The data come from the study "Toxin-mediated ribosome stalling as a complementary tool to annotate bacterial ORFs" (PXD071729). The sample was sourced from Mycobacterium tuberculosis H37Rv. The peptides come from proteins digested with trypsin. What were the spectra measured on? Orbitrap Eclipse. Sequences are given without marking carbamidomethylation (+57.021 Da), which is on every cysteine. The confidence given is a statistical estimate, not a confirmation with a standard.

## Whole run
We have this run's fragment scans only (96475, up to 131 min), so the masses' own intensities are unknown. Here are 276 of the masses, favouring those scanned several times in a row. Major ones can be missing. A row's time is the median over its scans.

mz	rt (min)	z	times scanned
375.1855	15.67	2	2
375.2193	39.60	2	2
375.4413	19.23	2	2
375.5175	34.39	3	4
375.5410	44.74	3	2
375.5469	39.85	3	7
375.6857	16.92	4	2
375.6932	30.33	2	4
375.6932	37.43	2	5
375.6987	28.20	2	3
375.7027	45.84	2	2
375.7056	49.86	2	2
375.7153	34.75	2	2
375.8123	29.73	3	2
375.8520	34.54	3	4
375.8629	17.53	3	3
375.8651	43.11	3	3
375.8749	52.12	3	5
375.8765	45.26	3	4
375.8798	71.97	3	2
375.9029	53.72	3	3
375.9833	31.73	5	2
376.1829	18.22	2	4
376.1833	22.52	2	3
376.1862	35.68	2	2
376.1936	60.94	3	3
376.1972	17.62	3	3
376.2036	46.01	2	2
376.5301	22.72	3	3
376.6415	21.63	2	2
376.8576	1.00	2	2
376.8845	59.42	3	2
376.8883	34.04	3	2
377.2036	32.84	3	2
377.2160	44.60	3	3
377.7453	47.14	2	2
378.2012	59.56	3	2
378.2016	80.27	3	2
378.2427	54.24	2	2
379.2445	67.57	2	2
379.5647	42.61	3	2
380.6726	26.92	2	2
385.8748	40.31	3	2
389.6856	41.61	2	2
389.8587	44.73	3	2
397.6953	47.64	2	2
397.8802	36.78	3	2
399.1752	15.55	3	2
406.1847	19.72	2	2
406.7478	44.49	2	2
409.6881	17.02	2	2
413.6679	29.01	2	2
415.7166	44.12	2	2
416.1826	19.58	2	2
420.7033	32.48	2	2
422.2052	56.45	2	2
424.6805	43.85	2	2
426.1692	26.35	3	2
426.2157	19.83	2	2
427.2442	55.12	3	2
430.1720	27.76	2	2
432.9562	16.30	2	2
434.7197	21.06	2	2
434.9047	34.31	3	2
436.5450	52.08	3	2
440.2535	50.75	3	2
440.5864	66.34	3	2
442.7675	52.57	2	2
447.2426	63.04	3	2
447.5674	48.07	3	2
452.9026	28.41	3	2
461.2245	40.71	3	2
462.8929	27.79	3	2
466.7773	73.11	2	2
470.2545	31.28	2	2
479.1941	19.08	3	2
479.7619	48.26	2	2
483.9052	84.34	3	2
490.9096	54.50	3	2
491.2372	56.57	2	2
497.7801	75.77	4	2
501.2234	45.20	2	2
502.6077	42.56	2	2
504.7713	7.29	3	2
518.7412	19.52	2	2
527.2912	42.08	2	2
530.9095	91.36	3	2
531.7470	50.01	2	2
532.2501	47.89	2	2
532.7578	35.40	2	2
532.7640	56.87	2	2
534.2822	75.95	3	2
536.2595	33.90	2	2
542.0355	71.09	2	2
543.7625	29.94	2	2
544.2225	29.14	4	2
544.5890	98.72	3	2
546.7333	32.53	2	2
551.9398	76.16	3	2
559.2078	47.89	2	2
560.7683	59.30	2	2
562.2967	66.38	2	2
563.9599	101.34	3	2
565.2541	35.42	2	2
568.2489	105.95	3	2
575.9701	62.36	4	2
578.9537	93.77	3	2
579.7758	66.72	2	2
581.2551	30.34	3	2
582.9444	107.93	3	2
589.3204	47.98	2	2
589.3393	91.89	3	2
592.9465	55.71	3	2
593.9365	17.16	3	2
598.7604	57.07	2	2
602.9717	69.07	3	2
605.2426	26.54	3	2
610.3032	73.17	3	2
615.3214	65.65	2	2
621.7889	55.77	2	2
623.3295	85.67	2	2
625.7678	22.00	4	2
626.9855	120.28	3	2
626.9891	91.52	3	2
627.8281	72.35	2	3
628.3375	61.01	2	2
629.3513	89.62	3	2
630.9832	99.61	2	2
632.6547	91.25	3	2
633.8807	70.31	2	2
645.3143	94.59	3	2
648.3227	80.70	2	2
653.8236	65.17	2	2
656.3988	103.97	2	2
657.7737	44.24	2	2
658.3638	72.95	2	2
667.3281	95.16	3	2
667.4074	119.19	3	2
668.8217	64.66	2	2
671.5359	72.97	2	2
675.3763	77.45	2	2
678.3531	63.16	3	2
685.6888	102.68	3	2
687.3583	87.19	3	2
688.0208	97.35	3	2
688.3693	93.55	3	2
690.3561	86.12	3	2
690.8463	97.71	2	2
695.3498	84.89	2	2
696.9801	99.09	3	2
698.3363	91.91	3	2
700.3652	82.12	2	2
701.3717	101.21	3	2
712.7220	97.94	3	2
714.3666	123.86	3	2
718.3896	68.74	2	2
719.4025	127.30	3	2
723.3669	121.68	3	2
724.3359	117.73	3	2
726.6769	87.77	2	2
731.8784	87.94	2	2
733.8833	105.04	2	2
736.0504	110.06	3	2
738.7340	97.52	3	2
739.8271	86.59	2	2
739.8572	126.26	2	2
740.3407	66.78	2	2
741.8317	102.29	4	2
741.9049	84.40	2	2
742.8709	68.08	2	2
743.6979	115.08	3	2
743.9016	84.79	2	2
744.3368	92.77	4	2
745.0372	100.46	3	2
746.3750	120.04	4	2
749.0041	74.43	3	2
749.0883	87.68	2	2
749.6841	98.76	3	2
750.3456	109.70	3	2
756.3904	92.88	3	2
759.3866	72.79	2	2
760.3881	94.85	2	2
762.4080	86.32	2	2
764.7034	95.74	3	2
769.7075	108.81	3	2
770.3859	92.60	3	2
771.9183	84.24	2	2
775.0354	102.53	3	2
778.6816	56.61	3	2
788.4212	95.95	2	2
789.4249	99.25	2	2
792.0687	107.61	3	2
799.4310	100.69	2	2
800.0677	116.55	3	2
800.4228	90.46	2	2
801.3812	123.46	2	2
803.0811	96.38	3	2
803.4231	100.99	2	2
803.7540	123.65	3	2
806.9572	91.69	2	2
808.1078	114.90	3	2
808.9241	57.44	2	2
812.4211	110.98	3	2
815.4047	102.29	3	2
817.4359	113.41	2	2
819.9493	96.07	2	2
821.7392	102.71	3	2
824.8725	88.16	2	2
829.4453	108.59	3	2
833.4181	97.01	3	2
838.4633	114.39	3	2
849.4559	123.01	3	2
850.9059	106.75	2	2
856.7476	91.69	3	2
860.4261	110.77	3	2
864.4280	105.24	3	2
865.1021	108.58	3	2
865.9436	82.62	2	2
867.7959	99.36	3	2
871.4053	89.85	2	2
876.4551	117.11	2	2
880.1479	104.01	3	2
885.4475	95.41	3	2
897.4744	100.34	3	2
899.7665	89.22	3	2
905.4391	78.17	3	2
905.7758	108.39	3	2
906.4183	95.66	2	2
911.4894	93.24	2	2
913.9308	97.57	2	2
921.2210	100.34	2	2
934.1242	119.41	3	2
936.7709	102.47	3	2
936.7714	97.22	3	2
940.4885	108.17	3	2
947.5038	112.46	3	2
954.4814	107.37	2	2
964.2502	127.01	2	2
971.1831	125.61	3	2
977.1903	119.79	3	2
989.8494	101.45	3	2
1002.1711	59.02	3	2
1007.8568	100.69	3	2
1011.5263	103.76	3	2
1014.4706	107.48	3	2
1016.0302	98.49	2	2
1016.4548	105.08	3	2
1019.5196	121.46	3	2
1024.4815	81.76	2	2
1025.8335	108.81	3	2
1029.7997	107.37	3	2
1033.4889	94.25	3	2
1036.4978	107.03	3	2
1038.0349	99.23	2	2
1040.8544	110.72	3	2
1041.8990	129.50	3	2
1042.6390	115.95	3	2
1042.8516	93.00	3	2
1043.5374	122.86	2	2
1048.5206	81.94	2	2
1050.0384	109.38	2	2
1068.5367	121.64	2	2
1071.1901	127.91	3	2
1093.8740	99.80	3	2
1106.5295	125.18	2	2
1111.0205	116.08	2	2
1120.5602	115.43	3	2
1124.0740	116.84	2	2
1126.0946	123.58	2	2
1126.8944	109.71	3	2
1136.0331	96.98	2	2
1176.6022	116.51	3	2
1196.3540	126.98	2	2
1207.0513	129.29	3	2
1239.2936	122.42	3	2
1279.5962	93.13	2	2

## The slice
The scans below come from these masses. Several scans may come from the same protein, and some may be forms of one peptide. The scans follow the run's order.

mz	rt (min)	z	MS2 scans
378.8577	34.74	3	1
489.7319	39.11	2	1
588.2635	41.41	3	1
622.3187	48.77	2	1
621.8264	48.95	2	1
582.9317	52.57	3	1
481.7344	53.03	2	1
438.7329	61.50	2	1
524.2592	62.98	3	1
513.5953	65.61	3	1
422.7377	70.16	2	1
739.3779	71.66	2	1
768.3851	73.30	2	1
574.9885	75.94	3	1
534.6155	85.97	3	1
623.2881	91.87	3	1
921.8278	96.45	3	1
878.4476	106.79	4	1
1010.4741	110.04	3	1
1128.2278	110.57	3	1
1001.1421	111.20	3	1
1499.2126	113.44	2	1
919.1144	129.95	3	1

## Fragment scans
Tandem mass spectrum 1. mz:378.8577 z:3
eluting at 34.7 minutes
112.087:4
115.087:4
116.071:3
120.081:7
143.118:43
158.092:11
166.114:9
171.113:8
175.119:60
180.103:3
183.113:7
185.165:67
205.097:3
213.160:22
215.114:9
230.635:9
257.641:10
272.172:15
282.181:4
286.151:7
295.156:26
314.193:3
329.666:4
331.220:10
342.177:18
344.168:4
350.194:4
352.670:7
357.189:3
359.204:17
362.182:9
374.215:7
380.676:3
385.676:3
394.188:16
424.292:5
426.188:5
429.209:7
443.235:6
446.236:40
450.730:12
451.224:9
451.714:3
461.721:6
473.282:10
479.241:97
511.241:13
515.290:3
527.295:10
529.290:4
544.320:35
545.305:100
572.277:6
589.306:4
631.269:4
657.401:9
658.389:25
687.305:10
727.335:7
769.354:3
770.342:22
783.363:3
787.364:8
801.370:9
Peak assignments: 175.119 y(1) +R | 331.220 y(2) +R | 166.114 y(2)++ | 230.635 y(3)++ +E | 589.306 y(4) +E | 295.156 y(4)++ | 352.670 y(5)++ +D | 426.188 y(6)++ +M[Oxidation] | 511.241 y(8)++ +GI | 171.113 b(2) +IG | 158.092 y(1)-NH3 | 314.193 y(2)-NH3 | 443.235 y(3)-NH3 | 572.277 y(4)-NH3 | 286.151 y(4)-H2O++ | 687.305 y(5)-NH3 | 394.188 y(6)-CH4SO++ | 479.241 y(8)-CH4SO++ | 143.118 a(2) | 112.087 imm(R-NH3)
Best candidate: IGIM[Oxidation]DEERR
Match confidence: 0.99
Source protein: Malate synthase G (glcB, P9WK17)
Probably mixed in: VLVSPSR [z=2] - 213.160 b(2) | 359.204 y(3) | 446.236 y(4) | 545.305 y(5) | 658.389 y(6)

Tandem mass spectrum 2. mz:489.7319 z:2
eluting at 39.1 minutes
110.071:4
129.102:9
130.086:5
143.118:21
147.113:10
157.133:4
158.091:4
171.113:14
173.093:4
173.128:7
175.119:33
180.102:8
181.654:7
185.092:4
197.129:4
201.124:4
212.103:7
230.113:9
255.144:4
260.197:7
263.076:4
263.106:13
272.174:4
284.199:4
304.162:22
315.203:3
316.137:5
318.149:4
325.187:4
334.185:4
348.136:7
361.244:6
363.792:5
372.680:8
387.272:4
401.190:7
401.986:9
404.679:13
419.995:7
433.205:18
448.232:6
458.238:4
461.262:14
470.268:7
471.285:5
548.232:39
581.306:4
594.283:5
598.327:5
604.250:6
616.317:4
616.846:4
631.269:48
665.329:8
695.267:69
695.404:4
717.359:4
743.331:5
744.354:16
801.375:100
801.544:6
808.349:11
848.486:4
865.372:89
Relative to scan 1, the neutral mass is about 156.10 Da lighter. Shared peaks include that scan's b(2) and y(1). Moved by the same mass, divided by the ion's charge: that scan's y(4) to 433.205 (y(3) here), y(6)++ to 348.136 (y(5)++ here).
Peak assignments: 175.119 y(1) +R | 304.162 y(2) +E | 433.205 y(3) +E | 548.232 y(4) +D | 695.267 y(5) +M[Oxidation] | 348.136 y(5)++ | 808.349 y(6) +I | 404.679 y(6)++ | 865.372 y(7) +G | 171.113 b(2) +IG | 284.199 b(3) +I | 158.091 y(1)-NH3 | 631.269 y(5)-CH4SO | 316.137 y(5)-CH4SO++ | 744.354 y(6)-CH4SO | 372.680 y(6)-CH4SO++ | 801.375 y(7)-CH4SO | 143.118 a(2) | 318.149 int GIM[Oxidation]
Best candidate: IGIM[Oxidation]DEER
Match confidence: 0.99
Source protein: Malate synthase G (glcB, P9WK17)

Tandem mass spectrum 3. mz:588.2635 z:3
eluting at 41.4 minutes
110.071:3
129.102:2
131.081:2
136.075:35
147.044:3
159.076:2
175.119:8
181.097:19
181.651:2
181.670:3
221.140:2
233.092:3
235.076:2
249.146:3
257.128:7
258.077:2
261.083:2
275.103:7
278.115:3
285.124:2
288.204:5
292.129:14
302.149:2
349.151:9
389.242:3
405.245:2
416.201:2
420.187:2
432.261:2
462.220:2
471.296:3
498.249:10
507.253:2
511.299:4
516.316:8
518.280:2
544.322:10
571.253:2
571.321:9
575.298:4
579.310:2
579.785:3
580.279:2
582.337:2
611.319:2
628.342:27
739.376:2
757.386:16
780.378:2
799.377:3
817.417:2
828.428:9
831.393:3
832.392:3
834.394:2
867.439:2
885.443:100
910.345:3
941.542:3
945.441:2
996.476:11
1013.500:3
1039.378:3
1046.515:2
Peak assignments: 175.119 y(1) +R | 518.280 y(4) +PM[Oxidation]V | 575.298 y(5) +G | 159.076 b(2) +TG | 511.299 y(5)-CH4SO | 582.337 y(6)-CH4SO | 945.441 y(9)-CH4SO | 131.081 a(2) | 110.071 imm(H)
Best candidate: TGDEIHTSM[Oxidation]EAGPM[Oxidation]VR
Match confidence: 0.90
Source protein: Malate synthase G (glcB, P9WK17)
Probably mixed in: YQGAEGPGELR [z=2] - 288.204 y(2) | 292.129 b(2) | 349.151 b(3) | 420.187 b(4) | 571.321 y(5) | 628.342 y(6) | 757.386 y(7) | 885.443 y(9) | 1013.500 y(10)

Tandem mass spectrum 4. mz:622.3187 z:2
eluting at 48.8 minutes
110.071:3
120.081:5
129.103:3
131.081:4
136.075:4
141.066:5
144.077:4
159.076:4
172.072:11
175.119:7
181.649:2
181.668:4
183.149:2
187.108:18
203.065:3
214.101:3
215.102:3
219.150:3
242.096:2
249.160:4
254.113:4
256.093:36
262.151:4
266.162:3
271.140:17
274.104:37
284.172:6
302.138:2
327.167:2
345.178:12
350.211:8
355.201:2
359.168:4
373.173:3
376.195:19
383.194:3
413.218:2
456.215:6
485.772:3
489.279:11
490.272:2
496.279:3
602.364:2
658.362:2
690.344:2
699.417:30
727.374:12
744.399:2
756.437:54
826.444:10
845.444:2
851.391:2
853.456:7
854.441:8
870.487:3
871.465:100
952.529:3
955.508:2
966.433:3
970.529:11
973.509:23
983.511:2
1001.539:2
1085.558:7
Peak assignments: 175.119 y(1) +R | 262.151 y(2) +S | 376.195 y(3) +N | 489.279 y(4) +I | 602.364 y(5) +L | 699.417 y(6) +P | 350.211 y(6)++ | 756.437 y(7) +G | 871.465 y(8) +N[Deamidated] | 970.529 y(9) +V | 485.772 y(9)++ | 1085.558 y(10) +D | 159.076 b(2) +AS | 274.104 b(3) +D | 373.173 b(4) +V | 359.168 y(3)-NH3 | 853.456 y(8)-H2O | 854.441 y(8)-NH3 | 952.529 y(9)-H2O | 141.066 b(2)-H2O | 256.093 b(3)-H2O | 131.081 a(2) | 345.178 a(4) | 187.108 int DV-CO | 203.065 int SD | 215.102 int DV | 383.194 int N[Deamidated]GPL
Best candidate: ASDVN[Deamidated]GPLINSR
Match confidence: 0.99
Source protein: Malate synthase G (glcB, P9WK17)

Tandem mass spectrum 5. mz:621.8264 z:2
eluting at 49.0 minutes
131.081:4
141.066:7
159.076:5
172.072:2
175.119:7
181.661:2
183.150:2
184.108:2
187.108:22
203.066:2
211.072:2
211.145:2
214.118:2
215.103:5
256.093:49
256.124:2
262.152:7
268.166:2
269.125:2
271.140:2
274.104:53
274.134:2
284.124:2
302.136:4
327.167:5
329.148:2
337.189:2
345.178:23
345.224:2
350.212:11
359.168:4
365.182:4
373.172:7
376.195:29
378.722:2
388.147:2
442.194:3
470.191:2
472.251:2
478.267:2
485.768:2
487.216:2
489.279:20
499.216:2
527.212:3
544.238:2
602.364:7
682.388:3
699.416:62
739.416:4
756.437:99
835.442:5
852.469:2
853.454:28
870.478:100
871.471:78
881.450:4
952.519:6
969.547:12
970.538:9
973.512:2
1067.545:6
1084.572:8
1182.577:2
Against scan 4, this peptide measures about 0.98 Da lighter. The peaks in common include scan 4's y(1), y(2), y(3), y(4), y(5), y(6), y(6)++ and y(7). Shifted by that mass: that scan's y(8) to 870.478, y(9) to 969.547, y(10) to 1084.572.
Peak assignments: 175.119 y(1) +R | 262.152 y(2) +S | 376.195 y(3) +N | 489.279 y(4) +I | 602.364 y(5) +L | 699.416 y(6) +P | 350.212 y(6)++ | 756.437 y(7) +G | 378.722 y(7)++ | 870.478 y(8) +N | 969.547 y(9) +V | 1084.572 y(10) +D | 159.076 b(2) +AS | 274.104 b(3) +D | 373.172 b(4) +V | 487.216 b(5) +N | 544.238 b(6) +G | 359.168 y(3)-NH3 | 472.251 y(4)-NH3 | 682.388 y(6)-NH3 | 739.416 y(7)-NH3 | 852.469 y(8)-H2O | 853.454 y(8)-NH3 | 952.519 y(9)-NH3 | 1067.545 y(10)-NH3 | 141.066 b(2)-H2O | 256.093 b(3)-H2O | 470.191 b(5)-NH3 | 527.212 b(6)-NH3 | 131.081 a(2) | 345.178 a(4) | 172.072 int NG | 183.150 int PL-CO | 187.108 int DV-CO | 203.066 int SD | 211.145 int PL | 214.118 int VN | 215.103 int DV | 268.166 int GPL | 269.125 int NGP | 271.140 int VNG | 284.124 int SDV-H2O | 302.136 int SDV | 329.148 int DVN
Best candidate: ASDVNGPLINSR
Match confidence: 0.99
Source protein: Malate synthase G (glcB, P9WK17)

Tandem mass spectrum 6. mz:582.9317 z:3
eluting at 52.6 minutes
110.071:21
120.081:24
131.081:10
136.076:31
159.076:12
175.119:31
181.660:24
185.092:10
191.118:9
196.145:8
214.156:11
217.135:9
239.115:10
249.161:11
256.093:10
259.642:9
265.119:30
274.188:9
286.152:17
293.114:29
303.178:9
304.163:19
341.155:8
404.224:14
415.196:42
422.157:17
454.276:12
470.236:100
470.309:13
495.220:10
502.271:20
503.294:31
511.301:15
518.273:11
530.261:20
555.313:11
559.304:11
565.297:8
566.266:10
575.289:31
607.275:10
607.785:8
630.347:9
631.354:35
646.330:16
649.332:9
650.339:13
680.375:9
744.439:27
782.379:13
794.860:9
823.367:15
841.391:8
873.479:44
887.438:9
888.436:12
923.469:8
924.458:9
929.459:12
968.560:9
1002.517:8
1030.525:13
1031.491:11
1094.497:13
Relative to scan 3, the neutral mass is about 16.00 Da lighter. Shared peaks include that scan's b(2), y(1) and y(4).
Peak assignments: 175.119 y(1) +R | 274.188 y(2) +V | 518.273 y(4) +PM[Oxidation] | 259.642 y(4)++ | 646.330 y(6) +AG | 1094.497 y(10) | 794.860 y(14)++ | 823.367 y(15)++ +G | 159.076 b(2) +TG | 454.276 y(4)-CH4SO | 511.301 y(5)-CH4SO | 607.275 y(11)-H2O++ | 256.093 b(3)-H2O | 131.081 a(2) | 110.071 imm(H)
Best candidate: TGDEIHTSMEAGPM[Oxidation]VR
Match confidence: 0.90
Could also be: TGDEIHTSM[Oxidation]EAGPMVR - 0.10
Source protein: Malate synthase G (glcB, P9WK17)
Probably mixed in: YEELQVTAGR [z=2] - 293.114 b(2) | 303.178 y(3) | 404.224 y(4) | 422.157 b(3) | 503.294 y(5) | 631.354 y(6) | 744.439 y(7) | 873.479 y(8) | 1002.517 y(9)

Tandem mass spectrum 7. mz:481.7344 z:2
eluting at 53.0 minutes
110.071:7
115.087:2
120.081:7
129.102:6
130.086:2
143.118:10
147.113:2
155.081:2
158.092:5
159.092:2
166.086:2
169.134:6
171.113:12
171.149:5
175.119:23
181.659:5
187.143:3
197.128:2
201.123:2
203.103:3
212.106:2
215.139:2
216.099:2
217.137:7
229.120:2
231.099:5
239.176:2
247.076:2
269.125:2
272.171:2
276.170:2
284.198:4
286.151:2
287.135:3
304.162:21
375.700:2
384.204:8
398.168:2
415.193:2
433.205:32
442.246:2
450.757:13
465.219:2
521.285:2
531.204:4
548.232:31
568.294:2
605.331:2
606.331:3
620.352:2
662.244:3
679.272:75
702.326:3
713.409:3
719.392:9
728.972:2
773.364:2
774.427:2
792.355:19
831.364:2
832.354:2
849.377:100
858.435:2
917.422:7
Against scan 2, the neutral mass is about 16.00 Da lighter. Shared peaks include that scan's b(2), b(3), y(1), y(2), y(3) and y(4). Shifted by that mass: scan 2's y(5) to 679.272, y(6) to 792.355, y(7) to 849.377.
Peak assignments: 175.119 y(1) +R | 304.162 y(2) +E | 433.205 y(3) +E | 548.232 y(4) +D | 679.272 y(5) +M | 792.355 y(6) +I | 849.377 y(7) +G | 171.113 b(2) +IG | 284.198 b(3) +I | 158.092 y(1)-NH3 | 286.151 y(2)-H2O | 287.135 y(2)-NH3 | 415.193 y(3)-H2O | 531.204 y(4)-NH3 | 662.244 y(5)-NH3 | 831.364 y(7)-H2O | 832.354 y(7)-NH3 | 143.118 a(2) | 247.076 int MD
Best candidate: IGIMDEER
Match confidence: 0.99
Source protein: Malate synthase G (glcB, P9WK17)

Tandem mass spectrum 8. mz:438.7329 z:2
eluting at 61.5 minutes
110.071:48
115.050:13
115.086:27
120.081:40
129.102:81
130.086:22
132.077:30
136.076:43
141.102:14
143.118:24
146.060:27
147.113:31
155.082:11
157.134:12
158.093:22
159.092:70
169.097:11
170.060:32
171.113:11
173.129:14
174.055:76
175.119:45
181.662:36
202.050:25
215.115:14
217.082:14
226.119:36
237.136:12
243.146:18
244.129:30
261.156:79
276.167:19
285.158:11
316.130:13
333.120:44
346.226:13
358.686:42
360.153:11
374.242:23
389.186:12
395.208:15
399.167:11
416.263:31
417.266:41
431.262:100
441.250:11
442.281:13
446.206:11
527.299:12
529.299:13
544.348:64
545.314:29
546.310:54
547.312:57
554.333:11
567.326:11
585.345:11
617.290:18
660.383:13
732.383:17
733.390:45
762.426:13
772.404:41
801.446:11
Peak assignments: 147.113 y(1) +K | 261.156 y(2) +N | 374.242 y(3) +L | 431.262 y(4) +G | 544.348 y(5) +L | 762.426 y(6) +W[Dioxidation] | 333.120 b(2) +NW[Dioxidation] | 446.206 b(3) +L | 129.102 y(1)-H2O | 130.086 y(1)-NH3 | 243.146 y(2)-H2O | 244.129 y(2)-NH3 | 285.158 int GLN | 389.186 int W[Dioxidation]LG | 159.092 imm(W)
Best candidate: NW[Dioxidation]LGLNK
Match confidence: 0.90
Source protein: Malate synthase G (glcB, P9WK17)

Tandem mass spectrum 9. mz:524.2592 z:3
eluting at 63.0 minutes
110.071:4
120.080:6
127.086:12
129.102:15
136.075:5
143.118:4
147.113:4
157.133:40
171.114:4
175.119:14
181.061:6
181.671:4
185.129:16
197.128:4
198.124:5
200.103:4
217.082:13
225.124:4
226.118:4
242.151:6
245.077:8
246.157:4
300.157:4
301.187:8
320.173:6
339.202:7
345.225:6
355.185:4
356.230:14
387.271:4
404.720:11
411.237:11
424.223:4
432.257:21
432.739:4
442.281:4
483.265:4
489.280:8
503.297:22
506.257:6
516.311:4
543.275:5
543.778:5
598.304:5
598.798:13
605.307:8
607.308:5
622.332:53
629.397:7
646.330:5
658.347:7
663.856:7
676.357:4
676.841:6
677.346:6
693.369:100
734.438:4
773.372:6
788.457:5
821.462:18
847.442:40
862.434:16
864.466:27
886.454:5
Peak assignments: 175.119 y(1) +R | 658.347 y(4) +KW[Dioxidation]H | 773.372 y(5) +D | 886.454 y(6) +I | 543.275 y(8)++ +AQ | 607.308 y(9)++ +Q | 663.856 y(10)++ +L | 245.077 b(2) +DE | 598.304 y(9)-H2O++ | 598.798 y(9)-NH3++ | 217.082 a(2) | 110.071 imm(H) | 543.778 y(8)++ isotope
Best candidate: DELQAQIDKW[Dioxidation]HR
Match confidence: 0.40
Could also be: another sequence or form - 0.60
Source protein: Malate synthase G (glcB, P9WK17), if the peptide is right

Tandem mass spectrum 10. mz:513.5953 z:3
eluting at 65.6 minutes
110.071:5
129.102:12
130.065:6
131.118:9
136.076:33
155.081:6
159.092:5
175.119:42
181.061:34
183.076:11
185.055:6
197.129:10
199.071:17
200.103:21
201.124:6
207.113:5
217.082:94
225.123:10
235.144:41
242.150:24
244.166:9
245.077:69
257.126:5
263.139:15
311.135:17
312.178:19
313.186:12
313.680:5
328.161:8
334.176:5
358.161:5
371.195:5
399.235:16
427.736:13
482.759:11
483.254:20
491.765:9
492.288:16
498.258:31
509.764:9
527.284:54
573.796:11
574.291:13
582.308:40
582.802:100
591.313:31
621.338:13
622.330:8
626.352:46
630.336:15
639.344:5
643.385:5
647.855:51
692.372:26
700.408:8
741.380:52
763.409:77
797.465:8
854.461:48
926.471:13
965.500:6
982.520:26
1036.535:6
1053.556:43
Peak assignments: 175.119 y(1) +R | 312.178 y(2) +H | 498.258 y(3) +W | 626.352 y(4) +K | 313.680 y(4)++ | 741.380 y(5) +D | 371.195 y(5)++ | 854.461 y(6) +I | 427.736 y(6)++ | 982.520 y(7) +Q | 491.765 y(7)++ | 1053.556 y(8) +A | 527.284 y(8)++ | 591.313 y(9)++ +Q | 647.855 y(10)++ +L | 245.077 b(2) +DE | 358.161 b(3) +L | 965.500 y(7)-NH3 | 482.759 y(7)-H2O++ | 483.254 y(7)-NH3++ | 1036.535 y(8)-NH3 | 582.308 y(9)-H2O++ | 582.802 y(9)-NH3++ | 639.344 y(10)-NH3++ | 217.082 a(2) | 200.103 int QA | 242.150 int LQ | 313.186 int LQA | 328.161 int QAQ | 110.071 imm(H) | 159.092 imm(W)
Best candidate: DELQAQIDKWHR
Match confidence: 0.99
Source protein: Malate synthase G (glcB, P9WK17)
Probably mixed in: VYAAEAFVR [z=2] - 263.139 b(2) | 334.176 b(3) | 621.338 y(5) | 692.372 y(6) | 763.409 y(7) | 926.471 y(8)

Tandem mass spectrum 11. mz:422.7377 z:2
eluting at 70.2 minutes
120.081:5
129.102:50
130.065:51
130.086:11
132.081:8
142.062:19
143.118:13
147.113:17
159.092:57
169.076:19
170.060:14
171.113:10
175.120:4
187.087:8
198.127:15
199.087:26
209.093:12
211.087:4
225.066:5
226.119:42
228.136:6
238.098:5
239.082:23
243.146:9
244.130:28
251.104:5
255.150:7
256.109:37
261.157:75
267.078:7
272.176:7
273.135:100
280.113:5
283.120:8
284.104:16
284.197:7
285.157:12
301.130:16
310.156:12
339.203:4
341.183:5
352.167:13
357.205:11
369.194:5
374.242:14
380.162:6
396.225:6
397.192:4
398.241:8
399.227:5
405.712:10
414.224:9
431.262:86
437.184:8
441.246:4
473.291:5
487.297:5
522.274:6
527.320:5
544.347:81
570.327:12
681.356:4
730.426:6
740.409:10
Against scan 8, the neutral mass is about 31.99 Da lighter. Shared peaks include that scan's y(1), y(2), y(3), y(4) and y(5). Moved by the same mass: scan 8's b(2) to 301.130, y(6) to 730.426.
Peak assignments: 147.113 y(1) +K | 261.157 y(2) +N | 374.242 y(3) +L | 431.262 y(4) +G | 544.347 y(5) +L | 730.426 y(6) +W | 301.130 b(2) +NW | 129.102 y(1)-H2O | 130.086 y(1)-NH3 | 243.146 y(2)-H2O | 244.130 y(2)-NH3 | 527.320 y(5)-NH3 | 357.205 y(6)-NH3++ | 283.120 b(2)-H2O | 284.104 b(2)-NH3 | 397.192 b(3)-NH3 | 273.135 a(2) | 414.224 prec-NH3++ | 143.118 int LG-CO | 171.113 int LG | 228.136 int LN | 284.197 int LGL | 285.157 int GLN | 398.241 int LGLN | 159.092 imm(W)
Best candidate: NWLGLNK
Match confidence: 0.99
Source protein: Malate synthase G (glcB, P9WK17)

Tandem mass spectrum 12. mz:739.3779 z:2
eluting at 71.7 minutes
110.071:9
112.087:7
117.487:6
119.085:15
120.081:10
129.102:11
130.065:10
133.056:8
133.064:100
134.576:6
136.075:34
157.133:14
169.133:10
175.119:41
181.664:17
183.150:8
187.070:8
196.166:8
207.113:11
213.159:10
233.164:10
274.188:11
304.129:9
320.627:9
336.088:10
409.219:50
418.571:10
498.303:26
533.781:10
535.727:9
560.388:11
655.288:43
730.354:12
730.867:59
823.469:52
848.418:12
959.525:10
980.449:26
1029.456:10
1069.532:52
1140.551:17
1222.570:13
Peak assignments: 175.119 y(1) +R | 409.219 y(3) +AY | 655.288 y(5) +MD | 980.449 y(8) +PID | 1222.570 y(10) +IE | 498.303 b(4) | 823.469 b(7) +PID | 1069.532 b(9) +MD | 730.867 prec-NH3++ | 187.070 int DA | 213.159 int VI | 112.087 imm(R-NH3) | 136.075 imm(Y)
Best candidate: RVIEPIDMDAYR
Match confidence: 0.99
Source protein: Malate synthase G (glcB, P9WK17)

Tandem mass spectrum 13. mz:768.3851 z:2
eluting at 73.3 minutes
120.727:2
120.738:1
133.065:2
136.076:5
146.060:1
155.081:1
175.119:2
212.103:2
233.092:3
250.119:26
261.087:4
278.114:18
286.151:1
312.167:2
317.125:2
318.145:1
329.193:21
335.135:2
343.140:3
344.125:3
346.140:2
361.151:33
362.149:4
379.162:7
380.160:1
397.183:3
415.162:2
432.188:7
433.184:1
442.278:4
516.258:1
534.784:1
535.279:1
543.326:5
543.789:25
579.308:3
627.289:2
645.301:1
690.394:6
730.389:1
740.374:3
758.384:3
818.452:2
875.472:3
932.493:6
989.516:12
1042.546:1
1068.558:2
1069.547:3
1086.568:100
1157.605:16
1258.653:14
Peak assignments: 175.119 y(1) +R | 329.193 y(3) +PG | 442.278 y(4) +L | 543.326 y(5) +T | 690.394 y(6) +F | 818.452 y(7) +Q | 875.472 y(8) +G | 932.493 y(9) +G | 989.516 y(10) +G | 1086.568 y(11) +P | 543.789 y(11)++ | 1157.605 y(12) +A | 579.308 y(12)++ | 1258.653 y(13) +T | 278.114 b(2) +NY | 379.162 b(3) +T | 312.167 y(3)-NH3 | 1068.558 y(11)-H2O | 1069.547 y(11)-NH3 | 534.784 y(11)-H2O++ | 535.279 y(11)-NH3++ | 261.087 b(2)-NH3 | 361.151 b(3)-H2O | 432.188 b(4)-H2O | 250.119 a(2) | 155.081 int PG | 212.103 int PGG | 397.183 int PGGGQ | 136.076 imm(Y)
Best candidate: NYTAPGGGQFTLPGR
Match confidence: 0.99
Source protein: Malate synthase G (glcB, P9WK17)

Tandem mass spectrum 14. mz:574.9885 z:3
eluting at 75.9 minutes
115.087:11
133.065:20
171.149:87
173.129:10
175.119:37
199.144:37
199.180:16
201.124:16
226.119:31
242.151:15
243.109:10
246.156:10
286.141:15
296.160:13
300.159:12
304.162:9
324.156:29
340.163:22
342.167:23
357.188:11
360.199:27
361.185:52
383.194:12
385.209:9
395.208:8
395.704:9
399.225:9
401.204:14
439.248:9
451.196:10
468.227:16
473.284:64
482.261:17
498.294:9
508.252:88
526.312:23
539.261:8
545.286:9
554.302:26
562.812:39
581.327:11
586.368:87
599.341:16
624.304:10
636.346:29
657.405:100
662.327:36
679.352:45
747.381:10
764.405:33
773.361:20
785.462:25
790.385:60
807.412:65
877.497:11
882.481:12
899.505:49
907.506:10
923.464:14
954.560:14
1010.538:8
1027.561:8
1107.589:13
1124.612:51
Peak assignments: 175.119 y(1) +R | 246.156 y(2) +A | 360.199 y(3) +N | 473.284 y(4) +L | 586.368 y(5) +L | 657.405 y(6) +A | 785.462 y(7) +Q | 899.505 y(8) +N | 1027.561 y(9) +Q | 1124.612 y(10) +P | 562.812 y(10)++ | 199.144 b(2) +VV | 385.209 b(4) +AD | 498.294 b(5) +L | 599.341 b(6) +T | 882.481 y(8)-NH3 | 1010.538 y(9)-NH3 | 1107.589 y(10)-NH3 | 554.302 y(10)-NH3++ | 581.327 b(6)-H2O | 171.149 a(2) | 226.119 int PQ | 243.109 int QN | 286.141 int VAD | 340.163 int PQN | 399.225 int VADL | 401.204 int ADLT | 539.261 int PQNQA
Best candidate: VVADLTPQNQALLNAR
Match confidence: 0.99
Source protein: Malate synthase G (glcB, P9WK17)

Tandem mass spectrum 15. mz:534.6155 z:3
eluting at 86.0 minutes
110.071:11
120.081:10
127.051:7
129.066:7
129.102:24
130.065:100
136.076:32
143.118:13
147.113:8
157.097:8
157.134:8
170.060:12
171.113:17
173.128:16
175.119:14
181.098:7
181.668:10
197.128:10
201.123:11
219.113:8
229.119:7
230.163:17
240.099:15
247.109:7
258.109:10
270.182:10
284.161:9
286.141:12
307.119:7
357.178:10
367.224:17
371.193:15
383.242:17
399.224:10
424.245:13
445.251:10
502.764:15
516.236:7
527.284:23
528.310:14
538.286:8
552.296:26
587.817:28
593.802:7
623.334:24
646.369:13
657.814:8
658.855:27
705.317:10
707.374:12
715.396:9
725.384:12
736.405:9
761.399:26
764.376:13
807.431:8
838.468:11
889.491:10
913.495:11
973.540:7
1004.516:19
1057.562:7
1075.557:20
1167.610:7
Peak assignments: 175.119 y(1) +R | 646.369 y(6) | 761.399 y(7) +D | 889.491 y(8) +K | 445.251 y(8)++ | 1004.516 y(9) +D | 502.764 y(9)++ | 552.296 y(10)++ +V | 587.817 y(11)++ +A | 623.334 y(12)++ +A | 658.855 y(13)++ +A | 715.396 y(14)++ +L | 286.141 b(3) +GDL | 357.178 b(4) +A | 657.814 b(14)++ | 371.193 int DLAA | 120.081 imm(F)
Best candidate: GDLAAAVDKDGT[Dehydrated]AFLR
Match confidence: 0.80
Could also be: another sequence or form - 0.20
Source protein: Malate synthase G (glcB, P9WK17), if the peptide is right

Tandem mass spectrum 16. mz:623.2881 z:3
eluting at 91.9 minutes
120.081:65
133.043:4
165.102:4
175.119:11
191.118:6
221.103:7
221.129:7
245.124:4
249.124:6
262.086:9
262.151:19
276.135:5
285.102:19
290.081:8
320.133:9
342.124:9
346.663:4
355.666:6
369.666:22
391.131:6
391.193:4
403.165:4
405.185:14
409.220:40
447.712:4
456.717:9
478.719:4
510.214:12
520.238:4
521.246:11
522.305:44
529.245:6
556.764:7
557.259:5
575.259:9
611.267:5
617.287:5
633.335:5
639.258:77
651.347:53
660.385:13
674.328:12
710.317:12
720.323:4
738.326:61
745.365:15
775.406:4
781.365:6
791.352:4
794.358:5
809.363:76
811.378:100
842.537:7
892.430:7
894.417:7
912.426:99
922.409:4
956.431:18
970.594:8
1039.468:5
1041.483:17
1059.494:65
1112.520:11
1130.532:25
Peak assignments: 175.119 y(1) +R | 262.151 y(2) +S | 409.220 y(3) +F | 522.305 y(4) +L | 651.347 y(5) +E | 811.378 y(6) +C | 912.426 y(7) +T | 456.717 y(7)++ | 1059.494 y(8) +F | 1130.532 y(9) +A | 285.102 b(2) +M[Oxidation]H | 342.124 b(3) +G | 510.214 b(5) +PA | 639.258 b(6) +E | 320.133 b(6)++ | 738.326 b(7) +V | 369.666 b(7)++ | 809.363 b(8) +A | 405.185 b(8)++ | 956.431 b(9) +F | 478.719 b(9)++ | 529.245 b(10)++ +T | 245.124 y(2)-NH3 | 633.335 y(5)-H2O | 794.358 y(6)-NH3 | 894.417 y(7)-H2O | 447.712 y(7)-H2O++ | 1041.483 y(8)-H2O | 521.246 y(8)-H2O++ | 1112.520 y(9)-H2O | 556.764 y(9)-H2O++ | 557.259 y(9)-NH3++ | 221.103 b(2)-CH4SO | 575.259 b(6)-CH4SO | 674.328 b(7)-CH4SO | 745.365 b(8)-CH4SO | 791.352 b(8)-H2O | 892.430 b(9)-CH4SO | 1039.468 b(10)-H2O | 520.238 b(10)-H2O++ | 781.365 a(8) | 617.287 prec-H2O+++ | 221.129 int FT-CO | 249.124 int FT | 262.086 int TC | 290.081 int CE | 391.131 int TCE | 403.165 int CEL | 120.081 imm(F) | 133.043 imm(C(cam))
Best candidate: M[Oxidation]HGPAEVAFTCELFSR
Match confidence: 0.99
Source protein: Malate synthase G (glcB, P9WK17)

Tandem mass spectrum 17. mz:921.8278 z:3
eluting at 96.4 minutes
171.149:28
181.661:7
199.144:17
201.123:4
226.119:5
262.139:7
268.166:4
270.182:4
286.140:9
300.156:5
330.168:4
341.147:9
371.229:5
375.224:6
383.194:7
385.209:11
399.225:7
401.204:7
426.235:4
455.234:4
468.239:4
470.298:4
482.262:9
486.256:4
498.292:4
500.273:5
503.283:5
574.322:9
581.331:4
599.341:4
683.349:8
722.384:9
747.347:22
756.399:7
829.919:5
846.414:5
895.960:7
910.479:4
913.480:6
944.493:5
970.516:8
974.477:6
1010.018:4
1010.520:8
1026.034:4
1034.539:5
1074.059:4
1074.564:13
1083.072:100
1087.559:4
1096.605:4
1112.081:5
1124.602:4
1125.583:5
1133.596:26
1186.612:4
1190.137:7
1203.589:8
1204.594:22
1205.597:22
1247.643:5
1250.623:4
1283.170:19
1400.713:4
Against scan 14, this peptide measures about 1040.52 Da heavier. Recurring here: that scan's b(2), b(4), b(5) and b(6). Moved by the same mass, divided by the ion's charge: that scan's y(3) to 1400.713 (y(12) here), y(10)++ to 1083.072 (y(19)++ here).
Peak assignments: 262.139 y(2) +DK | 375.224 y(3) +I | 503.283 y(4) +Q | 574.322 y(5) +A | 1400.713 y(12) | 970.516 y(17)++ | 1034.539 y(18)++ +Q | 1083.072 y(19)++ +P | 1133.596 y(20)++ +T | 1190.137 y(21)++ +L | 1247.643 y(22)++ +D | 1283.170 y(23)++ +A | 199.144 b(2) +VV | 270.182 b(3) +A | 385.209 b(4) +D | 498.292 b(5) +L | 599.341 b(6) +T | 910.479 b(17)++ | 486.256 y(4)-NH3 | 399.225 y(7)-H2O++ | 1026.034 y(18)-NH3++ | 1074.059 y(19)-H2O++ | 1074.564 y(19)-NH3++ | 581.331 b(6)-H2O | 1186.612 b(22)-NH3++ | 171.149 a(2) | 470.298 a(5) | 226.119 int PQ | 286.140 int VAD | 300.156 int ADL | 330.168 int DLT | 401.204 int ADLT
Best candidate: VVADLTPQNQALLNARDELQAQIDK
Match confidence: 0.99
Source protein: Malate synthase G (glcB, P9WK17)

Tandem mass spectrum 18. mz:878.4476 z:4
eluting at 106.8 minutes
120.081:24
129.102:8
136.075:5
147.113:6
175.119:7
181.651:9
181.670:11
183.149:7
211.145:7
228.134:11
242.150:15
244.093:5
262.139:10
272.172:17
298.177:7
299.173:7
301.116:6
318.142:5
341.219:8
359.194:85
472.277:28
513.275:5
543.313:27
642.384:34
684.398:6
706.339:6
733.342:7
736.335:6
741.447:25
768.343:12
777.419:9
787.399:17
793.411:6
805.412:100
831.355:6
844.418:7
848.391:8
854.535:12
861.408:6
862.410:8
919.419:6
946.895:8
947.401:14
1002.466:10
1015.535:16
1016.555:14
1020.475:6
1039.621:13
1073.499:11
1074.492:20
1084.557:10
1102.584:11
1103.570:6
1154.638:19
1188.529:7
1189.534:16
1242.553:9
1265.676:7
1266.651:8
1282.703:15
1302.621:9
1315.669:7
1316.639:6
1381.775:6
Peak assignments: 147.113 y(1) +K | 262.139 y(2) +D | 359.194 y(3) +P | 472.277 y(4) +L | 543.313 y(5) +A | 642.384 y(6) +V | 741.447 y(7) +V | 854.535 y(8) +L | 1039.621 y(10) +GQ | 1154.638 y(11) +D | 1282.703 y(12) +Q | 1381.775 y(13) +V | 706.339 b(6) | 805.412 b(7) +V | 1015.535 b(9) +PL | 1102.584 b(10) +S | 862.410 b(17)++ | 129.102 y(1)-H2O | 1265.676 y(12)-NH3 | 787.399 b(7)-H2O | 1084.557 b(10)-H2O | 1315.669 b(13)-H2O | 1316.639 b(13)-NH3 | 777.419 a(7) | 183.149 int PL-CO | 211.145 int PL | 228.134 int VQ | 242.150 int QL | 244.093 int QD | 298.177 int PLS | 299.173 int GQL | 301.116 int QDG | 341.219 int QLV | 120.081 imm(F)
Best candidate: KFLDDSVPLSSGSFGDATGFTVQDGQLVVALPDK
Match confidence: 0.99
Source protein: Malate synthase G (glcB, P9WK17)

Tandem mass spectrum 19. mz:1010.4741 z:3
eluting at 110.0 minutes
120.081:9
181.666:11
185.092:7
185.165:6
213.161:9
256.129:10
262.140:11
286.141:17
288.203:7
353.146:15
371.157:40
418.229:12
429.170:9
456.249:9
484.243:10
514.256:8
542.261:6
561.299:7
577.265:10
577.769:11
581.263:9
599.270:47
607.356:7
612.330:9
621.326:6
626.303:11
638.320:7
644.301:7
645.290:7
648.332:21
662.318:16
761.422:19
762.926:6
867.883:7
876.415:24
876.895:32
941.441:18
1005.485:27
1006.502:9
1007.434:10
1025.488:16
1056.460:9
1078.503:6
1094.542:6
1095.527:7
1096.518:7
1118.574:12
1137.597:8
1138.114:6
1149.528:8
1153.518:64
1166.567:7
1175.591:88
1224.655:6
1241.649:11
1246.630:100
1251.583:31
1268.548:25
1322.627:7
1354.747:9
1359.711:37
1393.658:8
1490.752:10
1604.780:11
Peak assignments: 262.140 y(2) +DK | 418.229 y(4) +GV | 941.441 y(8) | 1056.460 y(9) +D | 1153.518 y(10) +P | 577.265 y(10)++ | 1268.548 y(11) +D | 213.161 b(2) +VL | 638.320 b(5) +YDF | 867.883 y(16)-NH3++ | 185.165 a(2) | 120.081 imm(F) | 577.769 y(10)++ isotope
Best candidate: VLYDFVNNEALPGTDIDPDSFW[Dioxidation]AGVDK
Match confidence: 0.35
Could also be: another sequence or form - 0.65
Source protein: Malate synthase G (glcB, P9WK17), if the peptide is right

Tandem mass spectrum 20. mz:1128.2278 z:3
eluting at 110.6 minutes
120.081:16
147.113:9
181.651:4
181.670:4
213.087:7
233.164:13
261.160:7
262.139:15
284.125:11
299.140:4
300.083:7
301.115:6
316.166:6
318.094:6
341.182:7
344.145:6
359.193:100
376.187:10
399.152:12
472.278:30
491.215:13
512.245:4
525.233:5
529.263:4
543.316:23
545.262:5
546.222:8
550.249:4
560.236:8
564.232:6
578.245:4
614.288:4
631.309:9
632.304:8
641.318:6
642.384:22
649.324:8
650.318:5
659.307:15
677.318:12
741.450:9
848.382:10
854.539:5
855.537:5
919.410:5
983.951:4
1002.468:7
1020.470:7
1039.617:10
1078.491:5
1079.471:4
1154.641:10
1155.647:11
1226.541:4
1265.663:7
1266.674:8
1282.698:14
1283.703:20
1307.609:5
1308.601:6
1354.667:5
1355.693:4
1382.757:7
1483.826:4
Against scan 18, this peptide measures about 128.10 Da lighter. The peaks in common include scan 18's y(4), y(5), y(6), y(7), y(8), y(10), y(11) and y(12). Moved by the same mass: that scan's b(6) to 578.245 (b(5) here), b(7) to 677.318 (b(6) here).
Peak assignments: 147.113 y(1) +K | 262.139 y(2) +D | 359.193 y(3) +P | 472.278 y(4) +L | 543.316 y(5) +A | 642.384 y(6) +V | 741.450 y(7) +V | 854.539 y(8) +L | 1039.617 y(10) +GQ | 1154.641 y(11) +D | 1282.698 y(12) +Q | 261.160 b(2) +FL | 376.187 b(3) +D | 491.215 b(4) +D | 578.245 b(5) +S | 677.318 b(6) +V | 341.182 y(3)-H2O | 1265.663 y(12)-NH3 | 560.236 b(5)-H2O | 659.307 b(6)-H2O | 233.164 a(2) | 550.249 a(5) | 649.324 a(6) | 213.087 int PD | 300.083 int DDS-H2O | 301.115 int QDG | 318.094 int DDS | 344.145 int LDD | 529.263 int PLSSGS | 120.081 imm(F) | 855.537 y(8) isotope | 1155.647 y(11) isotope | 1266.674 y(12)-NH3 isotope | 1283.703 y(12) isotope
Best candidate: FLDDSVPLSSGSFGDATGFTVQDGQLVVALPDK
Match confidence: 0.99
Source protein: Malate synthase G (glcB, P9WK17)

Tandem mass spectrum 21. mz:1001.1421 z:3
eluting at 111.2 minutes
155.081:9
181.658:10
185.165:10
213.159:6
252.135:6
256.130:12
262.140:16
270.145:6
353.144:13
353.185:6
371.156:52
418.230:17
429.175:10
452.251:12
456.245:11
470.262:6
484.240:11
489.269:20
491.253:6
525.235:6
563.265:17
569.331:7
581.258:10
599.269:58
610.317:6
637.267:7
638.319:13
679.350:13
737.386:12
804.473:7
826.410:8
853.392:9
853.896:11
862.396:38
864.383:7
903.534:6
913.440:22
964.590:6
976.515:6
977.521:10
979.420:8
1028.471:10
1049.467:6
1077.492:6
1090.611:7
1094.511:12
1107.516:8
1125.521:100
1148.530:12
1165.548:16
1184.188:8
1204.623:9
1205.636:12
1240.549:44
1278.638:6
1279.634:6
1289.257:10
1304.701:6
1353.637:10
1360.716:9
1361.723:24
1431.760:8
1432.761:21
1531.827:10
Peak assignments: 262.140 y(2) +DK | 418.230 y(4) +GV | 489.269 y(5) +A | 826.410 y(7) +FW[Trp->Kynurenin] | 913.440 y(8) +S | 1028.471 y(9) +D | 1125.521 y(10) +P | 563.265 y(10)++ | 1240.549 y(11) +D | 1353.637 y(12) +I | 862.396 y(16)++ | 213.159 b(2) +VL | 491.253 b(4) +YD | 638.319 b(5) +F | 737.386 b(6) +V | 1094.511 b(9) +NNE | 1165.548 b(10) +A | 1278.638 b(11) +L | 1107.516 y(10)-H2O | 853.392 y(16)-H2O++ | 1077.492 b(9)-NH3 | 1148.530 b(10)-NH3 | 185.165 a(2) | 155.081 int PG | 256.130 int PGT | 371.156 int PGTD | 429.175 int NNEA | 484.240 int PGTDI | 525.235 int YDFV | 599.269 int PGTDID | 637.267 int PDSFW[Trp->Kynurenin] | 853.896 y(16)-H2O++ isotope | 1279.634 b(11) isotope
Best candidate: VLYDFVNNEALPGTDIDPDSFW[Trp->Kynurenin]AGVDK
Match confidence: 0.90
Source protein: Malate synthase G (glcB, P9WK17)

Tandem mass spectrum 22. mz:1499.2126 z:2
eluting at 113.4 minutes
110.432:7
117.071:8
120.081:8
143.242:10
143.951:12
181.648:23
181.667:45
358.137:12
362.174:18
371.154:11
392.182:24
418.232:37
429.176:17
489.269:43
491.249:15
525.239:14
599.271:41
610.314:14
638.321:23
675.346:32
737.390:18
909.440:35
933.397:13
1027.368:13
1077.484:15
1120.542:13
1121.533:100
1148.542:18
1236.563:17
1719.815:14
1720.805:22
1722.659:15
Against scan 21, this peptide measures about 3.99 Da lighter. Shared peaks include scan 21's b(4), b(5), b(6), y(4) and y(5). Moved by the same mass: scan 21's y(8) to 909.440, y(10) to 1121.533, y(11) to 1236.563.
Peak assignments: 418.232 y(4) | 489.269 y(5) +A | 675.346 y(6) +W | 909.440 y(8) +SF | 1121.533 y(10) +PD | 1236.563 y(11) +D | 1719.815 y(16) | 491.249 b(4) | 638.321 b(5) +F | 737.390 b(6) +V | 1077.484 b(9)-NH3 | 1148.542 b(10)-NH3 | 358.137 int NNE | 362.174 int DFV | 371.154 int PGTD | 392.182 int LYD | 429.176 int NNEA | 525.239 int YDFV | 599.271 int PGTDID | 120.081 imm(F) | 1720.805 y(16) isotope
Best candidate: VLYDFVNNEALPGTDIDPDSFWAGVDK
Match confidence: 0.90
Source protein: Malate synthase G (glcB, P9WK17)

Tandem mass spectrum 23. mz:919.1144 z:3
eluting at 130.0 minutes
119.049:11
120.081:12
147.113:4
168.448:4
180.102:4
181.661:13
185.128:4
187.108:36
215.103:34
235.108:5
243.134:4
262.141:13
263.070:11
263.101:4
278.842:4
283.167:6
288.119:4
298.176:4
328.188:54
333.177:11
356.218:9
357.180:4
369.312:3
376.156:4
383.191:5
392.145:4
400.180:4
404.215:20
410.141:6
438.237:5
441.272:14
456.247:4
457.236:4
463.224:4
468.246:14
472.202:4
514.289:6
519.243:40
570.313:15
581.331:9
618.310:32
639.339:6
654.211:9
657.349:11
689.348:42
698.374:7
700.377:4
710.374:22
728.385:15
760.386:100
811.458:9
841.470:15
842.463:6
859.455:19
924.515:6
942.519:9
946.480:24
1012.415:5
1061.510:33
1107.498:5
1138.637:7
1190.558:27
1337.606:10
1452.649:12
Peak assignments: 147.113 y(1) +K | 262.141 y(2) +D | 333.177 y(3) +A | 404.215 y(4) +A | 519.243 y(5) +D | 618.310 y(6) +V | 689.348 y(7) +A | 760.386 y(8) +A | 859.455 y(9) +V | 946.480 y(10) +S | 1061.510 y(11) +D | 1190.558 y(12) +E | 1452.649 y(14) +DF | 215.103 b(2) +DV | 328.188 b(3) +I | 441.272 b(4) +L | 570.313 b(5) +E | 657.349 b(6) +S | 728.385 b(7) +A | 841.470 b(8) +I | 942.519 b(9) +T | 639.339 b(6)-H2O | 710.374 b(7)-H2O | 924.515 b(9)-H2O | 1138.637 b(11)-H2O | 187.108 a(2) | 185.128 int AI | 243.134 int LE | 263.070 int M[Oxidation]D | 288.119 int ESA | 356.218 int ILE | 357.180 int AAVD | 376.156 int IM[Oxidation]D | 392.145 int DFE | 410.141 int M[Oxidation]DF | 463.224 int TTIM[Oxidation] | 120.081 imm(F)
Best candidate: DVILESAITTIM[Oxidation]DFEDSVAAVDAADK
Match confidence: 0.99
Source protein: Malate synthase G (glcB, P9WK17)

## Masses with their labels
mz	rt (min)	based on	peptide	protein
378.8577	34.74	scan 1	IGIM[Oxidation]DEERR	glcB
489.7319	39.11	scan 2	IGIM[Oxidation]DEER	glcB
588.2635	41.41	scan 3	TGDEIHTSM[Oxidation]EAGPM[Oxidation]VR	glcB
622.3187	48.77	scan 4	ASDVN[Deamidated]GPLINSR	glcB
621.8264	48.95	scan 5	ASDVNGPLINSR	glcB
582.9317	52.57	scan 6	TGDEIHTSMEAGPM[Oxidation]VR (site uncertain)	glcB
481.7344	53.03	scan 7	IGIMDEER	glcB
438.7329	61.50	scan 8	NW[Dioxidation]LGLNK	glcB
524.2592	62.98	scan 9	DELQAQIDKW[Dioxidation]HR (only a guess)	glcB, if the peptide is right
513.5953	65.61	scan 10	DELQAQIDKWHR	glcB
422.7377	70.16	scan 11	NWLGLNK	glcB
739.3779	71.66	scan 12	RVIEPIDMDAYR	glcB
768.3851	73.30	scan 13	NYTAPGGGQFTLPGR	glcB
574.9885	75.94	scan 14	VVADLTPQNQALLNAR	glcB
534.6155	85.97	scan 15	GDLAAAVDKDGT[Dehydrated]AFLR (uncertain)	glcB, if the peptide is right
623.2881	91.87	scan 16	M[Oxidation]HGPAEVAFTCELFSR	glcB
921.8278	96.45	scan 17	VVADLTPQNQALLNARDELQAQIDK	glcB
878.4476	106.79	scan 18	KFLDDSVPLSSGSFGDATGFTVQDGQLVVALPDK	glcB
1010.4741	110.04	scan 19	VLYDFVNNEALPGTDIDPDSFW[Dioxidation]AGVDK (only a guess)	glcB, if the peptide is right
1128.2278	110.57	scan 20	FLDDSVPLSSGSFGDATGFTVQDGQLVVALPDK	glcB
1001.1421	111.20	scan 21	VLYDFVNNEALPGTDIDPDSFW[Trp->Kynurenin]AGVDK	glcB
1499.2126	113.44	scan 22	VLYDFVNNEALPGTDIDPDSFWAGVDK	glcB
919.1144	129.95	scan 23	DVILESAITTIM[Oxidation]DFEDSVAAVDAADK	glcB

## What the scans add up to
- Scans 1, 2, 3, 4, 5, 6, 7, 8, 10, 11, 12, 13, 14, 16, 17, 18, 20, 21, 22 and 23: 15 peptides of Malate synthase G (glcB, P9WK17). These scans cover residues 15-69, 71-82, 174-207, 259-284, 290-296, 319-333, 378-389, 400-415, 429-437 and 464-479 of its 741 residues. Scans 9, 15 and 19 may belong here too.